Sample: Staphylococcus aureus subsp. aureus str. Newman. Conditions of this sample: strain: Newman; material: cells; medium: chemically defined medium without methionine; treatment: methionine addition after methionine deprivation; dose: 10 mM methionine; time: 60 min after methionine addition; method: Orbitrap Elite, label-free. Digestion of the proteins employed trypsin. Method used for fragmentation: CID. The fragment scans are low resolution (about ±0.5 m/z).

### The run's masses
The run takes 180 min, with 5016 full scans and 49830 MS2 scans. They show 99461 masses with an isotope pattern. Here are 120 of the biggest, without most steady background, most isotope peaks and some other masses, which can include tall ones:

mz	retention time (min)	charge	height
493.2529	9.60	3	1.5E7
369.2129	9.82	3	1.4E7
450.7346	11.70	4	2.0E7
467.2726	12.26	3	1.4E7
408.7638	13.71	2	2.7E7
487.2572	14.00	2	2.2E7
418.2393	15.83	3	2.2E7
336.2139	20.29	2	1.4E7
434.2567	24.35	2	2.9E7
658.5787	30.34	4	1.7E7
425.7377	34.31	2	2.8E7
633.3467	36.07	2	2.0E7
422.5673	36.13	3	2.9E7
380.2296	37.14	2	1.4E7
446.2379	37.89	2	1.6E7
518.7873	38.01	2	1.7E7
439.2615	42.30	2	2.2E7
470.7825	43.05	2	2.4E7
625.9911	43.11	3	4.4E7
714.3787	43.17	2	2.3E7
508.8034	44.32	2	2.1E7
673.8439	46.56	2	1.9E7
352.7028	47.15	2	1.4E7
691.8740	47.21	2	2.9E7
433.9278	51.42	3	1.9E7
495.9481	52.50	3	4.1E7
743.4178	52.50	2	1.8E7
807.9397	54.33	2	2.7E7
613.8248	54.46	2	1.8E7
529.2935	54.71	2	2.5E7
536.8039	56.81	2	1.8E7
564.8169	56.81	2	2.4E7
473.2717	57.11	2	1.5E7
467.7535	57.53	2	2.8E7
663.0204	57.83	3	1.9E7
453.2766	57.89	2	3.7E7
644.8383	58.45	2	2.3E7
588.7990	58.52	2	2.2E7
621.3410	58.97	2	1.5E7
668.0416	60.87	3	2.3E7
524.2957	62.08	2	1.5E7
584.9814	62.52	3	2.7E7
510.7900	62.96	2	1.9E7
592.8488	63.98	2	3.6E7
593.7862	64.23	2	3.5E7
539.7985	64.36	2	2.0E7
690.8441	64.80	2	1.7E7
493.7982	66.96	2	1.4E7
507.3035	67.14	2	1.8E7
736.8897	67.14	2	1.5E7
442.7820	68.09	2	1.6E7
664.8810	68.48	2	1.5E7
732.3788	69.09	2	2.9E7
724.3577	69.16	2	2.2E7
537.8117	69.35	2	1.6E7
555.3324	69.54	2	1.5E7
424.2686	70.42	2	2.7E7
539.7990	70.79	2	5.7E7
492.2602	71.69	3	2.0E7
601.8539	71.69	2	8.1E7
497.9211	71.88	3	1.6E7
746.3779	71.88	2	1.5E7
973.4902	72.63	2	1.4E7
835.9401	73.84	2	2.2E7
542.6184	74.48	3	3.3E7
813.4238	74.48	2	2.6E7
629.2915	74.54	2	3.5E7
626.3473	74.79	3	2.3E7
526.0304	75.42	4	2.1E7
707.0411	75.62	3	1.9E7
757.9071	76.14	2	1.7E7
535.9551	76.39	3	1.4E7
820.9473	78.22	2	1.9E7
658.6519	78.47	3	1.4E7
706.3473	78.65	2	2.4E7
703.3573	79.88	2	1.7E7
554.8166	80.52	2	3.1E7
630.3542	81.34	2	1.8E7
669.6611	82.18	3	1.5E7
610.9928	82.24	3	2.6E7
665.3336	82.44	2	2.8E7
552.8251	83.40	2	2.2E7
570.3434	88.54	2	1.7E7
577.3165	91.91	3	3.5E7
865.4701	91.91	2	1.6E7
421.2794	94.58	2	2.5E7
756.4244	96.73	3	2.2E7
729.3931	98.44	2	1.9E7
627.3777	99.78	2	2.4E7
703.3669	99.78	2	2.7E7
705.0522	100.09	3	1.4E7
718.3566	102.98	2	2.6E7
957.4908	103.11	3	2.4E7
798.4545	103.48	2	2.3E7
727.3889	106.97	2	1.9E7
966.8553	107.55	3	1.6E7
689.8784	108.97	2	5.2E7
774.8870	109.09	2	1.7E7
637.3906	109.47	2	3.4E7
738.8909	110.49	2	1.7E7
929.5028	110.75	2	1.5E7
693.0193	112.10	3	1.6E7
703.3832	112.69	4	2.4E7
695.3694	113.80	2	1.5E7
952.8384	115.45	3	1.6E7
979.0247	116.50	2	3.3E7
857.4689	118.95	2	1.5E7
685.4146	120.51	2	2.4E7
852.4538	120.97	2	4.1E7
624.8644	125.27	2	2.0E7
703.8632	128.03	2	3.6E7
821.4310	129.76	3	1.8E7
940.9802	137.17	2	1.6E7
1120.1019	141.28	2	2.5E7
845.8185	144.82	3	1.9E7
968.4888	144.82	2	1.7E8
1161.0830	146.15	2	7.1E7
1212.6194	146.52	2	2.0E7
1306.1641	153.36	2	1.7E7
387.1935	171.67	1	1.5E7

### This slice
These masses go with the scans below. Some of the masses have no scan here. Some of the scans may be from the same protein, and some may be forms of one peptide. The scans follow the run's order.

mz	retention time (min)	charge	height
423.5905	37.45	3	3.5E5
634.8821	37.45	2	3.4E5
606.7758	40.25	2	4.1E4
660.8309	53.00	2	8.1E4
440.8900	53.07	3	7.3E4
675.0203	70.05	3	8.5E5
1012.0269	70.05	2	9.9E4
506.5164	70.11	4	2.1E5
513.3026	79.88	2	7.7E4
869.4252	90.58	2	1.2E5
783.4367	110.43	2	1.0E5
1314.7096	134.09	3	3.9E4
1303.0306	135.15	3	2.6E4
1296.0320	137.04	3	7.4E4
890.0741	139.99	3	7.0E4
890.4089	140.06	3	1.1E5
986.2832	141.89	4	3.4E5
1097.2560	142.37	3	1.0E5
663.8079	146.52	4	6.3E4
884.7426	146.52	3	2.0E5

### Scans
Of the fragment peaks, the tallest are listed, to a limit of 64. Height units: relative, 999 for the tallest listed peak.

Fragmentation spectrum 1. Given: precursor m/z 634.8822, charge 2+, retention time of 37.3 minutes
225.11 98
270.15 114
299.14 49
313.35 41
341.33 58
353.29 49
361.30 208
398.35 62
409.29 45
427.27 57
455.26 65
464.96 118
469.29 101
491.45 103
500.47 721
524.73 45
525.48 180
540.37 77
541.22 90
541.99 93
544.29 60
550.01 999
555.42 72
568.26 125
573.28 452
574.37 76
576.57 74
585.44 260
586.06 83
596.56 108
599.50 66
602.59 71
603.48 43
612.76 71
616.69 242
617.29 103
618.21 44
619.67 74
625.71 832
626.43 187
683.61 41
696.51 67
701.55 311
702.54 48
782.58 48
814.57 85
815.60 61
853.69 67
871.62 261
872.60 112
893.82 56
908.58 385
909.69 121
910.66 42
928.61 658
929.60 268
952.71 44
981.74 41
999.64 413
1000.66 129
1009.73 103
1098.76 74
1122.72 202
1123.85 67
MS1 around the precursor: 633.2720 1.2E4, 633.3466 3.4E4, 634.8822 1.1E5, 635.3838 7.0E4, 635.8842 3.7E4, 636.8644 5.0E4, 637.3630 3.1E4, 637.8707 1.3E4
Interpretation: VAVAGGIKPDTIK
ID confidence: secure
From: 3-hexulose-6-phosphate synthase (SAV0570, Q99W39)
Fragment matches:
y3 361.30
y5 573.28
y6 701.55
y7 814.57
y8 871.62
y9 928.61
y9++ 464.96
y10 999.64
y10++ 500.47
y11 1098.76
y11++ 550.01
y12++ 585.44
b3 270.15
b4 341.33
b5 398.35
b6 455.26
b7 568.26
b8 696.51
b10 908.58
b11 1009.73
b12 1122.72
y5-H2O 555.42
y6-H2O 683.61
y8-H2O 853.69
y10-H2O++ 491.45
a4 313.35
a7 540.37
precursor-H2O++ 625.71
y5 M+1 574.37
y6 M+1 702.54
y8 M+1 872.60
b10 M+1 909.69
y9 M+1 929.60
y10 M+1 1000.66
b12 M+1 1123.85

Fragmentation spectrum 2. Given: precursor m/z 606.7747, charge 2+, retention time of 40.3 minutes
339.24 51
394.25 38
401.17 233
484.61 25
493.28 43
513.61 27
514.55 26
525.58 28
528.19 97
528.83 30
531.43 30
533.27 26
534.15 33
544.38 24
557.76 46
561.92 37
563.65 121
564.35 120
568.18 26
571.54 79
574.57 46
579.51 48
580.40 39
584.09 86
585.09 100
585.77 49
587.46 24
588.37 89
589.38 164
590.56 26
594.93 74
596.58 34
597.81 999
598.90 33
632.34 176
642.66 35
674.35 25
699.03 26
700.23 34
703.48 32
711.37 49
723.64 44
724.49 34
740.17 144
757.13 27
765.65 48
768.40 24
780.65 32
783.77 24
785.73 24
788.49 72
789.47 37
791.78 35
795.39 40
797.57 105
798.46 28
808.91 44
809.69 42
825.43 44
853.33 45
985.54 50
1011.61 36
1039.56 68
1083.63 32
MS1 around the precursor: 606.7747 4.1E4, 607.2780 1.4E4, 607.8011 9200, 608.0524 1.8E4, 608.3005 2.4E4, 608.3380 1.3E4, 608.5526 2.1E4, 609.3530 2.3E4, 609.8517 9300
Interpretation: QVC(cam)NFYPER
ID confidence: secure
From: Polysaccharide biosynthesis protein CapD (capD, A0A0H3KA15)
Fragment matches:
y3 401.17
y4 564.35
y5 711.37
y6 825.43
y7 985.54
b5-NH3 632.34
b6-NH3 795.39
precursor-H2O++ 597.81

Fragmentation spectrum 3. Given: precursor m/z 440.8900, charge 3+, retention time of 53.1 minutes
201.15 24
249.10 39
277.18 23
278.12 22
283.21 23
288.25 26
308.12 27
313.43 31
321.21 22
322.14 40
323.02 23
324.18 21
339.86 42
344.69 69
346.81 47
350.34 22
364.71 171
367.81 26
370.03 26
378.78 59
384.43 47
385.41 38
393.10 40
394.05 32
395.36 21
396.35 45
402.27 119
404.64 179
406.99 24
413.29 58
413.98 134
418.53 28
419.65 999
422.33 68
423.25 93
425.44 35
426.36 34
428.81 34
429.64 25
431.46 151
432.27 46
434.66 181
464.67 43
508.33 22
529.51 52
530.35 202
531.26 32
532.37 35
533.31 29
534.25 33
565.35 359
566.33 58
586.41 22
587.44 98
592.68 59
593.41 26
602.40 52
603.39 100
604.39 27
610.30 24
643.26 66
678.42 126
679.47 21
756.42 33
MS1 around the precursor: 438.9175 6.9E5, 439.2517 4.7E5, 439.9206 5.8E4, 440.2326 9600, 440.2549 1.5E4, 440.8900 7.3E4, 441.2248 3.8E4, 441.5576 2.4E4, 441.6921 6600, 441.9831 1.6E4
Interpretation: M(ox)NMHILYNLR
ID confidence: probable
Runners-up: MNM(ox)HILYNLR - outside chance
The peaks do not settle the modification site.
From: Uncharacterized protein (NWMN_0365, A0A0H3K6X7)
Fragment matches, assuming the first:
y2 288.25
y3 402.27
y4 565.35
y5 678.42
y9++ 587.44
b3 393.10
b5 643.26
b6 756.42
y8++ or b4 530.35
y4 M+1 566.33
y5 M+1 679.47

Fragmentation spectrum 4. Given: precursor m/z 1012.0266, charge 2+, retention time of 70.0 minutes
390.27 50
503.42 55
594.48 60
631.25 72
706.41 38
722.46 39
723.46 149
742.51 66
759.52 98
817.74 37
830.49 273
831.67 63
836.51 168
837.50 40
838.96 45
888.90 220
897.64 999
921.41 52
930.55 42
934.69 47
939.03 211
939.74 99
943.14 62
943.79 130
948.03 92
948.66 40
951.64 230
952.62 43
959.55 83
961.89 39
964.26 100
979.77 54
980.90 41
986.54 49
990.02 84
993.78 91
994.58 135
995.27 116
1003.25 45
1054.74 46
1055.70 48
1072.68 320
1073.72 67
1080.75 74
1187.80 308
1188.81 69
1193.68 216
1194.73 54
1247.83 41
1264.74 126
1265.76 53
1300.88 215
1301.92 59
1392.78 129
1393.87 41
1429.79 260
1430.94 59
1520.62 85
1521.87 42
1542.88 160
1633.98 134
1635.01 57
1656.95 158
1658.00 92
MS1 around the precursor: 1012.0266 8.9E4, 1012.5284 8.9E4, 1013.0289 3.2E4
Interpretation: TKHNLEIDELAQQLNEK
ID confidence: secure
From: Uncharacterized protein (NWMN_0365, A0A0H3K6X7)
Fragment matches:
y3 390.27
y4 503.42
y6 759.52
y7 830.49
y8 943.79
y9 1072.68
y10 1187.80
y11 1300.88
y12 1429.79
y13 1542.88
y14 1656.95
y15++ 897.64
b6 723.46
b7 836.51
b8 951.64
b9 1080.75
b10 1193.68
b11 1264.74
b12 1392.78
b14 1633.98
b16++ 939.03
y6-NH3 742.51
y9-H2O 1054.74
y9-NH3 1055.70
b6-NH3 706.41
b8-NH3 934.69
b11-NH3 1247.83
precursor-H2O++ 1003.25
y7 M+1 831.67
b7 M+1 837.50
b8 M+1 952.62
y9 M+1 1073.72
y10 M+1 1188.81
b10 M+1 1194.73
b11 M+1 1265.76
y11 M+1 1301.92
b12 M+1 1393.87
y12 M+1 1430.94
b14 M+1 1635.01
y14 M+1 1658.00

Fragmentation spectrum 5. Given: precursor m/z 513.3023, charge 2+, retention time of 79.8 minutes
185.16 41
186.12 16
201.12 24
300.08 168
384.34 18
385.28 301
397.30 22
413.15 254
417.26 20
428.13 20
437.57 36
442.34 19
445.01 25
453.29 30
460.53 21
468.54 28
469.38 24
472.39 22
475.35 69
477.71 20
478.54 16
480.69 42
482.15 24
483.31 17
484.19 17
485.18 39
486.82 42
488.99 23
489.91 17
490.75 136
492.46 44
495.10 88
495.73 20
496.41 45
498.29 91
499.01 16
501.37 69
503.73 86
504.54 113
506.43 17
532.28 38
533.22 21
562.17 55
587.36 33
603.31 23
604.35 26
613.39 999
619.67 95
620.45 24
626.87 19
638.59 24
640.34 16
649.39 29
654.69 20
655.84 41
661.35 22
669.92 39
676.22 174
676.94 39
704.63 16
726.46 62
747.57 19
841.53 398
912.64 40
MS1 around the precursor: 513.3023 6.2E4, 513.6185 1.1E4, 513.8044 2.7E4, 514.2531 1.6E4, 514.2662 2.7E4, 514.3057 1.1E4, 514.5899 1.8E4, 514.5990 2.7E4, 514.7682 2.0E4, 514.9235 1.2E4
Interpretation: IADIPELVR
ID confidence: probable
From: Polysaccharide biosynthesis protein CapD (capD, A0A0H3KA15)
Fragment matches:
y5 613.39
y6 726.46
y7 841.53
y8 912.64
b2 185.16
b3 300.08
b4 413.15
y4-H2O 498.29
a4 385.28
precursor-H2O++ 504.54

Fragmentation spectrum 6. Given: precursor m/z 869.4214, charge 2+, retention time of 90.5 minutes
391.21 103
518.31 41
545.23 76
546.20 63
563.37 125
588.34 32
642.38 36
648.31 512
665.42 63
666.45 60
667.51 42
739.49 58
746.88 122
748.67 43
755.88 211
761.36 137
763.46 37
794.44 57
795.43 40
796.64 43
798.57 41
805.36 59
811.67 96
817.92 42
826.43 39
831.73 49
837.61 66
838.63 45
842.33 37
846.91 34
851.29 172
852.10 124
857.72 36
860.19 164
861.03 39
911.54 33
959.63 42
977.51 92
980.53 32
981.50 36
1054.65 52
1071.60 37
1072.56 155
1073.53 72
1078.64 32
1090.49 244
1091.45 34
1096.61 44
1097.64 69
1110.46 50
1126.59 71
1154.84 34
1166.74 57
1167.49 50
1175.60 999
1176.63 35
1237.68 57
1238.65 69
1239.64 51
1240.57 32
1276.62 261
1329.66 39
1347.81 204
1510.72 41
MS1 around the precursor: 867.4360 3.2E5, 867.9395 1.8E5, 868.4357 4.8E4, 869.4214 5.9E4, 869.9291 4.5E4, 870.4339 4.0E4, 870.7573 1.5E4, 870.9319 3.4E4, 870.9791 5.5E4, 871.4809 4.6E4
Interpretation: NLYATPTSELPFDNR
ID confidence: probable
From: Metallo-beta-lactamase superfamily protein (NWMN_2512, A0A0H3KAL6)
Fragment matches:
y5 648.31
y9 1078.64
y10 1175.60
y10++ 588.34
y11 1276.62
y12 1347.81
y13 1510.72
y13++ 755.88
b3 391.21
b5 563.37
b10 1090.49
y12-H2O 1329.66
y13-H2O++ 746.88
b5-H2O 545.23
b6-H2O 642.38
b10-H2O 1072.56
y6 or b7 761.36
y8 or b9 977.51
precursor-H2O++ 860.19
b10 M+1 1091.45
y10 M+1 1176.63

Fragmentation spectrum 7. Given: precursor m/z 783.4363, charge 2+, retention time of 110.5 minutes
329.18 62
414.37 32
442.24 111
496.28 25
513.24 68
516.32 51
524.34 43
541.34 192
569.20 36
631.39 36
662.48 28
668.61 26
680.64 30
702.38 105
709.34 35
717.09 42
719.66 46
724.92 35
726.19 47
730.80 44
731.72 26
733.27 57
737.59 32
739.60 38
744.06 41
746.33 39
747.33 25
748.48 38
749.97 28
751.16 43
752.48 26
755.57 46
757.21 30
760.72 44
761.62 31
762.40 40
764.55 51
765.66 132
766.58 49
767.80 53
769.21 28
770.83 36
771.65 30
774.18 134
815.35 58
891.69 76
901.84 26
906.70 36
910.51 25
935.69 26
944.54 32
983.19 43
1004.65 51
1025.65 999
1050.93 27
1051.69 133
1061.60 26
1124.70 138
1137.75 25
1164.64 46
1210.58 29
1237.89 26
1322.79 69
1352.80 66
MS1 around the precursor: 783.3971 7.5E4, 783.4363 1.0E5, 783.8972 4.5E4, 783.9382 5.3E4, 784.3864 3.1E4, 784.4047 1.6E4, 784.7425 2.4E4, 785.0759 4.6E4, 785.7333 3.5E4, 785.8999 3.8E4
Interpretation: NVDIVPIIADVQNR
ID confidence: secure
From: Polysaccharide biosynthesis protein CapD (capD, A0A0H3KA15)
Fragment matches:
y4 516.32
y5 631.39
y6 702.38
y9 1025.65
y10 1124.70
y11 1237.89
y12 1352.80
b3 329.18
b4 442.24
b5 541.34
b9 935.69
y8-H2O 910.51
b5-NH3 524.34
precursor-H2O++ 774.18

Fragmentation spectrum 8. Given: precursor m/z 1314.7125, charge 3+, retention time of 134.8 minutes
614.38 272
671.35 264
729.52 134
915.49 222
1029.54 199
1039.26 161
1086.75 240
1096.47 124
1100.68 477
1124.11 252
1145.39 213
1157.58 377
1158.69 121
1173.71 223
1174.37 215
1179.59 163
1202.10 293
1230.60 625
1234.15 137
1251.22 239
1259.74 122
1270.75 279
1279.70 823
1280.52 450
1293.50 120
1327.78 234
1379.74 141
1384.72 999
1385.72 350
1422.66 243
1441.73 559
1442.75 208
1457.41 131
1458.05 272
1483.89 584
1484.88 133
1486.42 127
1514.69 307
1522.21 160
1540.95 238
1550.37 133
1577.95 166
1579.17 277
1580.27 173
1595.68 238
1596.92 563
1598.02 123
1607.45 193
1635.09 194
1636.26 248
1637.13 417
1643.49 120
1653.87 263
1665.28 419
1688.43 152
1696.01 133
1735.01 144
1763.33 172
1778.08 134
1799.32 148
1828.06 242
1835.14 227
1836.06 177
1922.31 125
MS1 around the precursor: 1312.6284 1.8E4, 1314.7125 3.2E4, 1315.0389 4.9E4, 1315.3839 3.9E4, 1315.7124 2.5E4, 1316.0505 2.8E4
Interpretation: VAVAGGIK(cam)PDTIKDIVAESPDLVIVGGGIANADDPVEAAK
ID confidence: outside chance
Runners-up: (cam)-VAVAGGIKPDTIKDIVAESPDLVIVGGGIANADDPVEAAK - outside chance; VAVAGGIKPDTIKDIVAESPD(cam)LVIVGGGIANADDPVEAAK - outside chance
The peaks do not settle the modification site.
From: 3-hexulose-6-phosphate synthase (SAV0570, Q99W39), if the peptide is right
Fragment matches, assuming the first:
y6 614.38
y7 729.52
y9 915.49
y10 1029.54
y11 1100.68
y13 1270.75
y14 1327.78
y15 1384.72
y16 1483.89
y17 1596.92
y18 1696.01
y32++ 1595.68
b12 1179.59
b16 1635.09
b18 1835.14
b22++ 1124.11
b23++ 1173.71
b24++ 1230.60
b25++ 1279.70
b30++ 1457.41
b31++ 1514.69
b33++ 1607.45
b34++ 1665.28
b36++ 1763.33
b32-H2O++ 1540.95
y39++ or b19 1922.31
y15 M+1 1385.72
y16 M+1 1484.88
y17 M+1 1598.02
b18 M+1 1836.06

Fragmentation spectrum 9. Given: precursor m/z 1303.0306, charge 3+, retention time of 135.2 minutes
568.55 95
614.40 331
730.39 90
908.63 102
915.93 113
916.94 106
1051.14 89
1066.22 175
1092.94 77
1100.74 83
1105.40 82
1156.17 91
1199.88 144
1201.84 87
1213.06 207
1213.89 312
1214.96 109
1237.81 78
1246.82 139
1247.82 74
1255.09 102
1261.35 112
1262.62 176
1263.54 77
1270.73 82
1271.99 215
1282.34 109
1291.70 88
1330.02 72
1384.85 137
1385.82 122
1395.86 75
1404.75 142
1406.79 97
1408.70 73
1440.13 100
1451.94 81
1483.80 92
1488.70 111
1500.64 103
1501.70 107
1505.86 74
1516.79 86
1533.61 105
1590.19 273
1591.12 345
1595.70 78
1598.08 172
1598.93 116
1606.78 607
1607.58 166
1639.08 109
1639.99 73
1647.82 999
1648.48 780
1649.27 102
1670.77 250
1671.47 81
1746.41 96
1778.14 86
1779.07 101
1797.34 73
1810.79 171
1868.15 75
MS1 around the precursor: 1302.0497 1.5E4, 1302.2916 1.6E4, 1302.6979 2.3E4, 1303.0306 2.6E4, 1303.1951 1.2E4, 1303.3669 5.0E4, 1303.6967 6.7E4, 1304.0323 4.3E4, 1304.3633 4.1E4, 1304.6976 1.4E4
Interpretation: VAVAGGIKPDTIKDIVAESPDLVIVGGGIANADDPVEAAK + a sodium ion in place of a proton (+21.982 Da) (site open)
ID confidence: uncertain
From: 3-hexulose-6-phosphate synthase (SAV0570, Q99W39), if the peptide is right
Fragment matches:
y6 614.40
y11 1100.74
y12 1213.89
y13 1270.73
y15 1384.85
y16 1483.80
y26++ 1271.99
y30++ 1500.64
y32++ 1606.78
y33++ 1670.77
y38+++ 1246.82
b7 568.55
b10 908.63
b18 1778.14
b23++ 1156.17
b24++ 1213.06
b25++ 1262.62
b29++ 1404.75
b30++ 1440.13
b33++ 1590.19
b34++ 1647.82
y12 M+1 1214.96
y15 M+1 1385.82
b18 M+1 1779.07

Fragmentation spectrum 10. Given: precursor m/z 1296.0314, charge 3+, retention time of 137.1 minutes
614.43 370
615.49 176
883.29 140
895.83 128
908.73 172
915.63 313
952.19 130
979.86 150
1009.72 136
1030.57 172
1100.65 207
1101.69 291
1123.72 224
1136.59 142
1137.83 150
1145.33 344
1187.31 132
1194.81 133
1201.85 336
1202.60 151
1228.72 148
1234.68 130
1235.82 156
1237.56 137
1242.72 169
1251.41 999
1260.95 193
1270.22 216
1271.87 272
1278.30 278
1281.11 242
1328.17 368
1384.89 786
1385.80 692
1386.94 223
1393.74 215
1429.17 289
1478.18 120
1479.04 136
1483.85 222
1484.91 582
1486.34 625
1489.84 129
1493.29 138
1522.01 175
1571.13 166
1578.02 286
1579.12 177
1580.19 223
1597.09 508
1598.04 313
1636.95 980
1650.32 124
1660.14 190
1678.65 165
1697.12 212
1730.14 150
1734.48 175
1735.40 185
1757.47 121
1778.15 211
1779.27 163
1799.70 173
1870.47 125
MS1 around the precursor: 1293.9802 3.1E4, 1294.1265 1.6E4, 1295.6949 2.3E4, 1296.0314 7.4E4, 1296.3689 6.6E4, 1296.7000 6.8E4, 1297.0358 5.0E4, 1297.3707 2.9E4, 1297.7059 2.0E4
Interpretation: VAVAGGIKPDTIKDIVAESPDLVIVGGGIAN(deam)ADDPVEAAK
ID confidence: probable
From: 3-hexulose-6-phosphate synthase (SAV0570, Q99W39)
Fragment matches:
y6 614.43
y9 915.63
y10 1030.57
y11 1101.69
y13 1271.87
y16 1484.91
y18 1697.12
y30++ 1489.84
y33++ 1660.14
b10 908.73
b11 1009.72
b15 1479.04
b16 1578.02
b18 1778.15
b23++ 1145.33
b24++ 1201.85
b25++ 1251.41
b29++ 1393.74
b30++ 1429.17
b31++ 1486.34
b32++ 1522.01
b34++ 1636.95
b37++ 1799.70
b28-H2O++ 1328.17
y6 M+1 615.49
b16 M+1 1579.12
b18 M+1 1779.27

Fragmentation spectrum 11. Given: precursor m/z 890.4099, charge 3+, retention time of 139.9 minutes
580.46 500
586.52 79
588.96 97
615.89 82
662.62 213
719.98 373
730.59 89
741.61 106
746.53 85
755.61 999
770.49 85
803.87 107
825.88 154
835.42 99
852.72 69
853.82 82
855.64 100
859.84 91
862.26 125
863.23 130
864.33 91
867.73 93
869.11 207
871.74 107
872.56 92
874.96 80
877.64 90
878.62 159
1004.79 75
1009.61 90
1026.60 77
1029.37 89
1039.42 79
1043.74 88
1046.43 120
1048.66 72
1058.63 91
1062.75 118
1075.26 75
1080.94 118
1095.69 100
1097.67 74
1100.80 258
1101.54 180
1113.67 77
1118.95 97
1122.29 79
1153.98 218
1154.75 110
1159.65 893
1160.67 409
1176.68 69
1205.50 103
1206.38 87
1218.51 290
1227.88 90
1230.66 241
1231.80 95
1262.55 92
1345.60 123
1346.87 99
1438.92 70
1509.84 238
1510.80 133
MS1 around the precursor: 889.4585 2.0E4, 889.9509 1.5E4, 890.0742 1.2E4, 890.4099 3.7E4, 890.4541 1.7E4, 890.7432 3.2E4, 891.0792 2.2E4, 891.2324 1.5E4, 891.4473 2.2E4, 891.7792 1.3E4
Interpretation: FKDAMHLADFFDAPYEM(ox)FLESK selected as M+1
ID confidence: secure
From: Uncharacterized protein (NWMN_0365, A0A0H3K6X7)
Fragment matches:
y6 770.49
y8 1062.75
y9 1159.65
y9++ 580.46
y10 1230.66
y10++ 615.89
y11 1345.60
b10 1176.68
b10++ 588.96
b11++ 662.62
b12 1438.92
b12++ 719.98
b13 1509.84
b13++ 755.61
b14++ 803.87
b19++ 1153.98
b20++ 1218.51
b6 or y18-H2O+++ 730.59
y9 M+1 1160.67
y10 M+1 1231.80
b13 M+1 1510.80

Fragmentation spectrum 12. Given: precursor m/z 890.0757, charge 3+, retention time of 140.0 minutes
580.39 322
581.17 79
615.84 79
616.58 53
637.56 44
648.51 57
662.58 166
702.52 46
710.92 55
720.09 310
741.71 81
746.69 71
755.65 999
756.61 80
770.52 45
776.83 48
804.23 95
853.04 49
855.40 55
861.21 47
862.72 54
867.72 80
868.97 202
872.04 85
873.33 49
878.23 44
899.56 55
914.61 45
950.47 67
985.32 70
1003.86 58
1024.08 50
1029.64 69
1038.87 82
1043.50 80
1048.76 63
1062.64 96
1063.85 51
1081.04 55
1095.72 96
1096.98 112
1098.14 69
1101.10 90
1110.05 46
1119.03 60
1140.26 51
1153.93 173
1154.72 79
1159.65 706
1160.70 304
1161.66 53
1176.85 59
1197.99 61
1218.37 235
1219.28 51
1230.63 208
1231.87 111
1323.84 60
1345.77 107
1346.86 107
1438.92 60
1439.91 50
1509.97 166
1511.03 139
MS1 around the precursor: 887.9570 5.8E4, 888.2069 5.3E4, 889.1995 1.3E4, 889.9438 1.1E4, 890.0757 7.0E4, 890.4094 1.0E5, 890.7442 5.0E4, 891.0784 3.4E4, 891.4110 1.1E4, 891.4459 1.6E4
Interpretation: FKDAMHLADFFDAPYEM(ox)FLESK
ID confidence: secure
From: Uncharacterized protein (NWMN_0365, A0A0H3K6X7)
Fragment matches:
y6 770.52
y7 899.56
y8 1062.64
y9 1159.65
y9++ 580.39
y10 1230.63
y11 1345.77
y14++ 878.23
y17++ 1038.87
b8 914.61
b9 1029.64
b11 1323.84
b11++ 662.58
b12 1438.92
b12++ 720.09
b13++ 755.65
b14++ 804.23
b18++ 1096.98
b19++ 1153.93
b20++ 1218.37
y14-H2O++ 868.97
a6 702.52
y9 M+1 1160.70
y11 M+1 1346.86
b12 M+1 1439.91

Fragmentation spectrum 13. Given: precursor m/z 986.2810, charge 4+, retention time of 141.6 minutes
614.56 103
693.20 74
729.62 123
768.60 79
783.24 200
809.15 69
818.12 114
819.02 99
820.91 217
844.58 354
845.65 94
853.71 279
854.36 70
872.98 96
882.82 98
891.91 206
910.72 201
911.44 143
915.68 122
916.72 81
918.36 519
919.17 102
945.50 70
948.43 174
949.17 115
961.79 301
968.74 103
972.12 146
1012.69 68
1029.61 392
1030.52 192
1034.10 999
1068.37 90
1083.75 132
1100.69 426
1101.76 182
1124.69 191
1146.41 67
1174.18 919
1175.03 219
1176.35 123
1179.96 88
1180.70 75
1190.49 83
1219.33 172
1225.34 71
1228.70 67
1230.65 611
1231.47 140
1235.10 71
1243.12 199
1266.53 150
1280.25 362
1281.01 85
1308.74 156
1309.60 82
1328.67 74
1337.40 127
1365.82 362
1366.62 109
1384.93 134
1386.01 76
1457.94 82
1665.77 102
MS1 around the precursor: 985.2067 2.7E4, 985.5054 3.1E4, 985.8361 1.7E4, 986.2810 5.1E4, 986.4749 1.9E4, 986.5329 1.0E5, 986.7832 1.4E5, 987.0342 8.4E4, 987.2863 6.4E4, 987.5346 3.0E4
Interpretation: no reliable match

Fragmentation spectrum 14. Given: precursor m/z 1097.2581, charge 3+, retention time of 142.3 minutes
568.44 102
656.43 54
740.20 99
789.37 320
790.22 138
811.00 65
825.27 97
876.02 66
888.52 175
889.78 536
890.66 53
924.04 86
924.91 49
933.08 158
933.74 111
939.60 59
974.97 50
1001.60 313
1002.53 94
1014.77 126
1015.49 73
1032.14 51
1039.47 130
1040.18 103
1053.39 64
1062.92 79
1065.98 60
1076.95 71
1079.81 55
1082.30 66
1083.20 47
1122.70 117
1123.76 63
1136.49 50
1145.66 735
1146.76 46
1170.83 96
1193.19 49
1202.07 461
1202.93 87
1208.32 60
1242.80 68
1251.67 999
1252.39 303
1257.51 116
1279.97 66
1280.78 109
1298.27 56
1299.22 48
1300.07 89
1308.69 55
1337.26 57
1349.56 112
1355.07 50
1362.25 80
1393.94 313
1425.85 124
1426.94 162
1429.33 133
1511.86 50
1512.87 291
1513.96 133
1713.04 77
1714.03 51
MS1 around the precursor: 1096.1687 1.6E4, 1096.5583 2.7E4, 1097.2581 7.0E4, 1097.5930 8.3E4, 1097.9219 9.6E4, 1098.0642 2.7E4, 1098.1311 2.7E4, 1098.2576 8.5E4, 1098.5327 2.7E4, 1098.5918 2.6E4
Compared with scan 10, the neutral mass is about 596.32 Da lighter. Shared peaks include that scan's b24++ and b25++. Moved by the same mass: scan 10's y16 to 888.52 (y10 here).
Interpretation: VAVAGGIKPDTIKDIVAESPDLVIVGGGIANADD
ID confidence: probable
From: 3-hexulose-6-phosphate synthase (SAV0570, Q99W39)
Fragment matches:
y9 789.37
y10 888.52
y11 1001.60
y15 1425.85
y16 1512.87
y18 1713.04
b7 568.44
b12 1122.70
b15++ 740.20
b17++ 825.27
b18++ 889.78
b19++ 933.08
b21++ 1039.47
b24++ 1202.07
b25++ 1251.67
b26++ 1279.97
b32+++ 1014.77
y9 M+1 790.22
y11 M+1 1002.53
b12 M+1 1123.76
y16 M+1 1513.96
y18 M+1 1714.03

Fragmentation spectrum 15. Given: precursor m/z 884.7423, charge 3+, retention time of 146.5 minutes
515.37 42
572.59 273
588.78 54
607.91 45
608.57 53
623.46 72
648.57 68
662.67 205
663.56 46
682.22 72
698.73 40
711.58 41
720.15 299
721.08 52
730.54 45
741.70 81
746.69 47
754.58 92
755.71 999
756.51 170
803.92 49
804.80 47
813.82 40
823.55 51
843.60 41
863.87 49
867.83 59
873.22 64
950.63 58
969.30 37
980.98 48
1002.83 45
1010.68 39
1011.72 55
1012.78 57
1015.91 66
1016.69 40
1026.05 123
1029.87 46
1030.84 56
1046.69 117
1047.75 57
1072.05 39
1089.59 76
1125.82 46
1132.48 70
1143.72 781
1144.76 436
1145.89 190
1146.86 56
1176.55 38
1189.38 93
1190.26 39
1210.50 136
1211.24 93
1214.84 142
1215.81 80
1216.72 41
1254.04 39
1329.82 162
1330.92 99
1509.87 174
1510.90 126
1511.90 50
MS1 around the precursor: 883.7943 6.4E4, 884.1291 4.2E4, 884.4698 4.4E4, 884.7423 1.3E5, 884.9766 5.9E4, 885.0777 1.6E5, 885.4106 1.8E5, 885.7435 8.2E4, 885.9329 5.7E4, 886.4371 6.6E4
Relative to scan 12, the neutral mass is about 16.00 Da lighter. The peaks in common include that scan's b11++, b12++ and b13++. Shifted by that mass, divided by the ion's charge: that scan's b20++ to 1210.50, y6 to 754.58, y8 to 1046.69, y9 to 1143.72, y9++ to 572.59.
Interpretation: FKDAMHLADFFDAPYEMFLESK
ID confidence: secure
From: Uncharacterized protein (NWMN_0365, A0A0H3K6X7)
Fragment matches:
y5 623.46
y6 754.58
y8 1046.69
y9 1143.72
y9++ 572.59
y10 1214.84
y11 1329.82
y17++ 1030.84
y20++ 1189.38
b6 730.54
b7 843.60
b11++ 662.67
b12++ 720.15
b13 1509.87
b13++ 755.71
b20++ 1210.50
b9-H2O 1011.72
y8 M+1 1047.75
y9 M+1 1144.76
y10 M+1 1215.81
y11 M+1 1330.92
b13 M+1 1510.90

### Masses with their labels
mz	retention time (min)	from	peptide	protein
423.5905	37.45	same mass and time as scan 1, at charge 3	VAVAGGIKPDTIK	SAV0570
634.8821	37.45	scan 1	VAVAGGIKPDTIK	SAV0570
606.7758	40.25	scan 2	QVC(cam)NFYPER	capD
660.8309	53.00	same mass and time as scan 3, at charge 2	M(ox)NMHILYNLR (site uncertain)	Uncharacterized protein (A0A0H3K6X7)
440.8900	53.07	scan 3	M(ox)NMHILYNLR (site uncertain)	Uncharacterized protein (A0A0H3K6X7)
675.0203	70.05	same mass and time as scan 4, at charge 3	TKHNLEIDELAQQLNEK	Uncharacterized protein (A0A0H3K6X7)
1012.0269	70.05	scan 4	TKHNLEIDELAQQLNEK	Uncharacterized protein (A0A0H3K6X7)
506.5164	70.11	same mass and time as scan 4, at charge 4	TKHNLEIDELAQQLNEK	Uncharacterized protein (A0A0H3K6X7)
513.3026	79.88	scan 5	IADIPELVR	capD
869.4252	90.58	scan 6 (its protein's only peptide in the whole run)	NLYATPTSELPFDNR	Metallo-beta-lactamase superfamily protein (A0A0H3KAL6) (rests on one peptide)
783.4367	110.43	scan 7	NVDIVPIIADVQNR	capD
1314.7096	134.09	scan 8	VAVAGGIK(cam)PDTIKDIVAESPDLVIVGGGIANADDPVEAAK (only a guess)	SAV0570, if the peptide is right
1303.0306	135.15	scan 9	VAVAGGIKPDTIKDIVAESPDLVIVGGGIANADDPVEAAK, carrying a sodium ion in place of a proton (+21.982 Da) at an undetermined site (only a guess)	SAV0570, if the peptide is right
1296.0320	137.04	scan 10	VAVAGGIKPDTIKDIVAESPDLVIVGGGIAN(deam)ADDPVEAAK	SAV0570
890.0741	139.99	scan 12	FKDAMHLADFFDAPYEM(ox)FLESK	Uncharacterized protein (A0A0H3K6X7)
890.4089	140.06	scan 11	FKDAMHLADFFDAPYEM(ox)FLESK selected as M+1	Uncharacterized protein (A0A0H3K6X7)
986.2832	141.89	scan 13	not assigned	-
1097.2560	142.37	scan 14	VAVAGGIKPDTIKDIVAESPDLVIVGGGIANADD	SAV0570
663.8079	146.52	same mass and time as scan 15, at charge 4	FKDAMHLADFFDAPYEMFLESK	Uncharacterized protein (A0A0H3K6X7)
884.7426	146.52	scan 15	FKDAMHLADFFDAPYEMFLESK	Uncharacterized protein (A0A0H3K6X7)

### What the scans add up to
- Scans 1, 10 and 14: 3 peptides of 3-hexulose-6-phosphate synthase (SAV0570, Q99W39). These scans cover residues 162-201 of its 210 residues. Scans 8 and 9 may belong here too.
- Scans 2, 5 and 7: 3 peptides of Polysaccharide biosynthesis protein CapD (capD, A0A0H3KA15). These scans cover residues 198-206, 304-312 and 337-350 of its 611 residues.
- Scans 3, 4, 11, 12 and 15: 3 peptides of Uncharacterized protein (NWMN_0365, A0A0H3K6X7). These scans cover residues 1-27 and 49-70 of its 87 residues.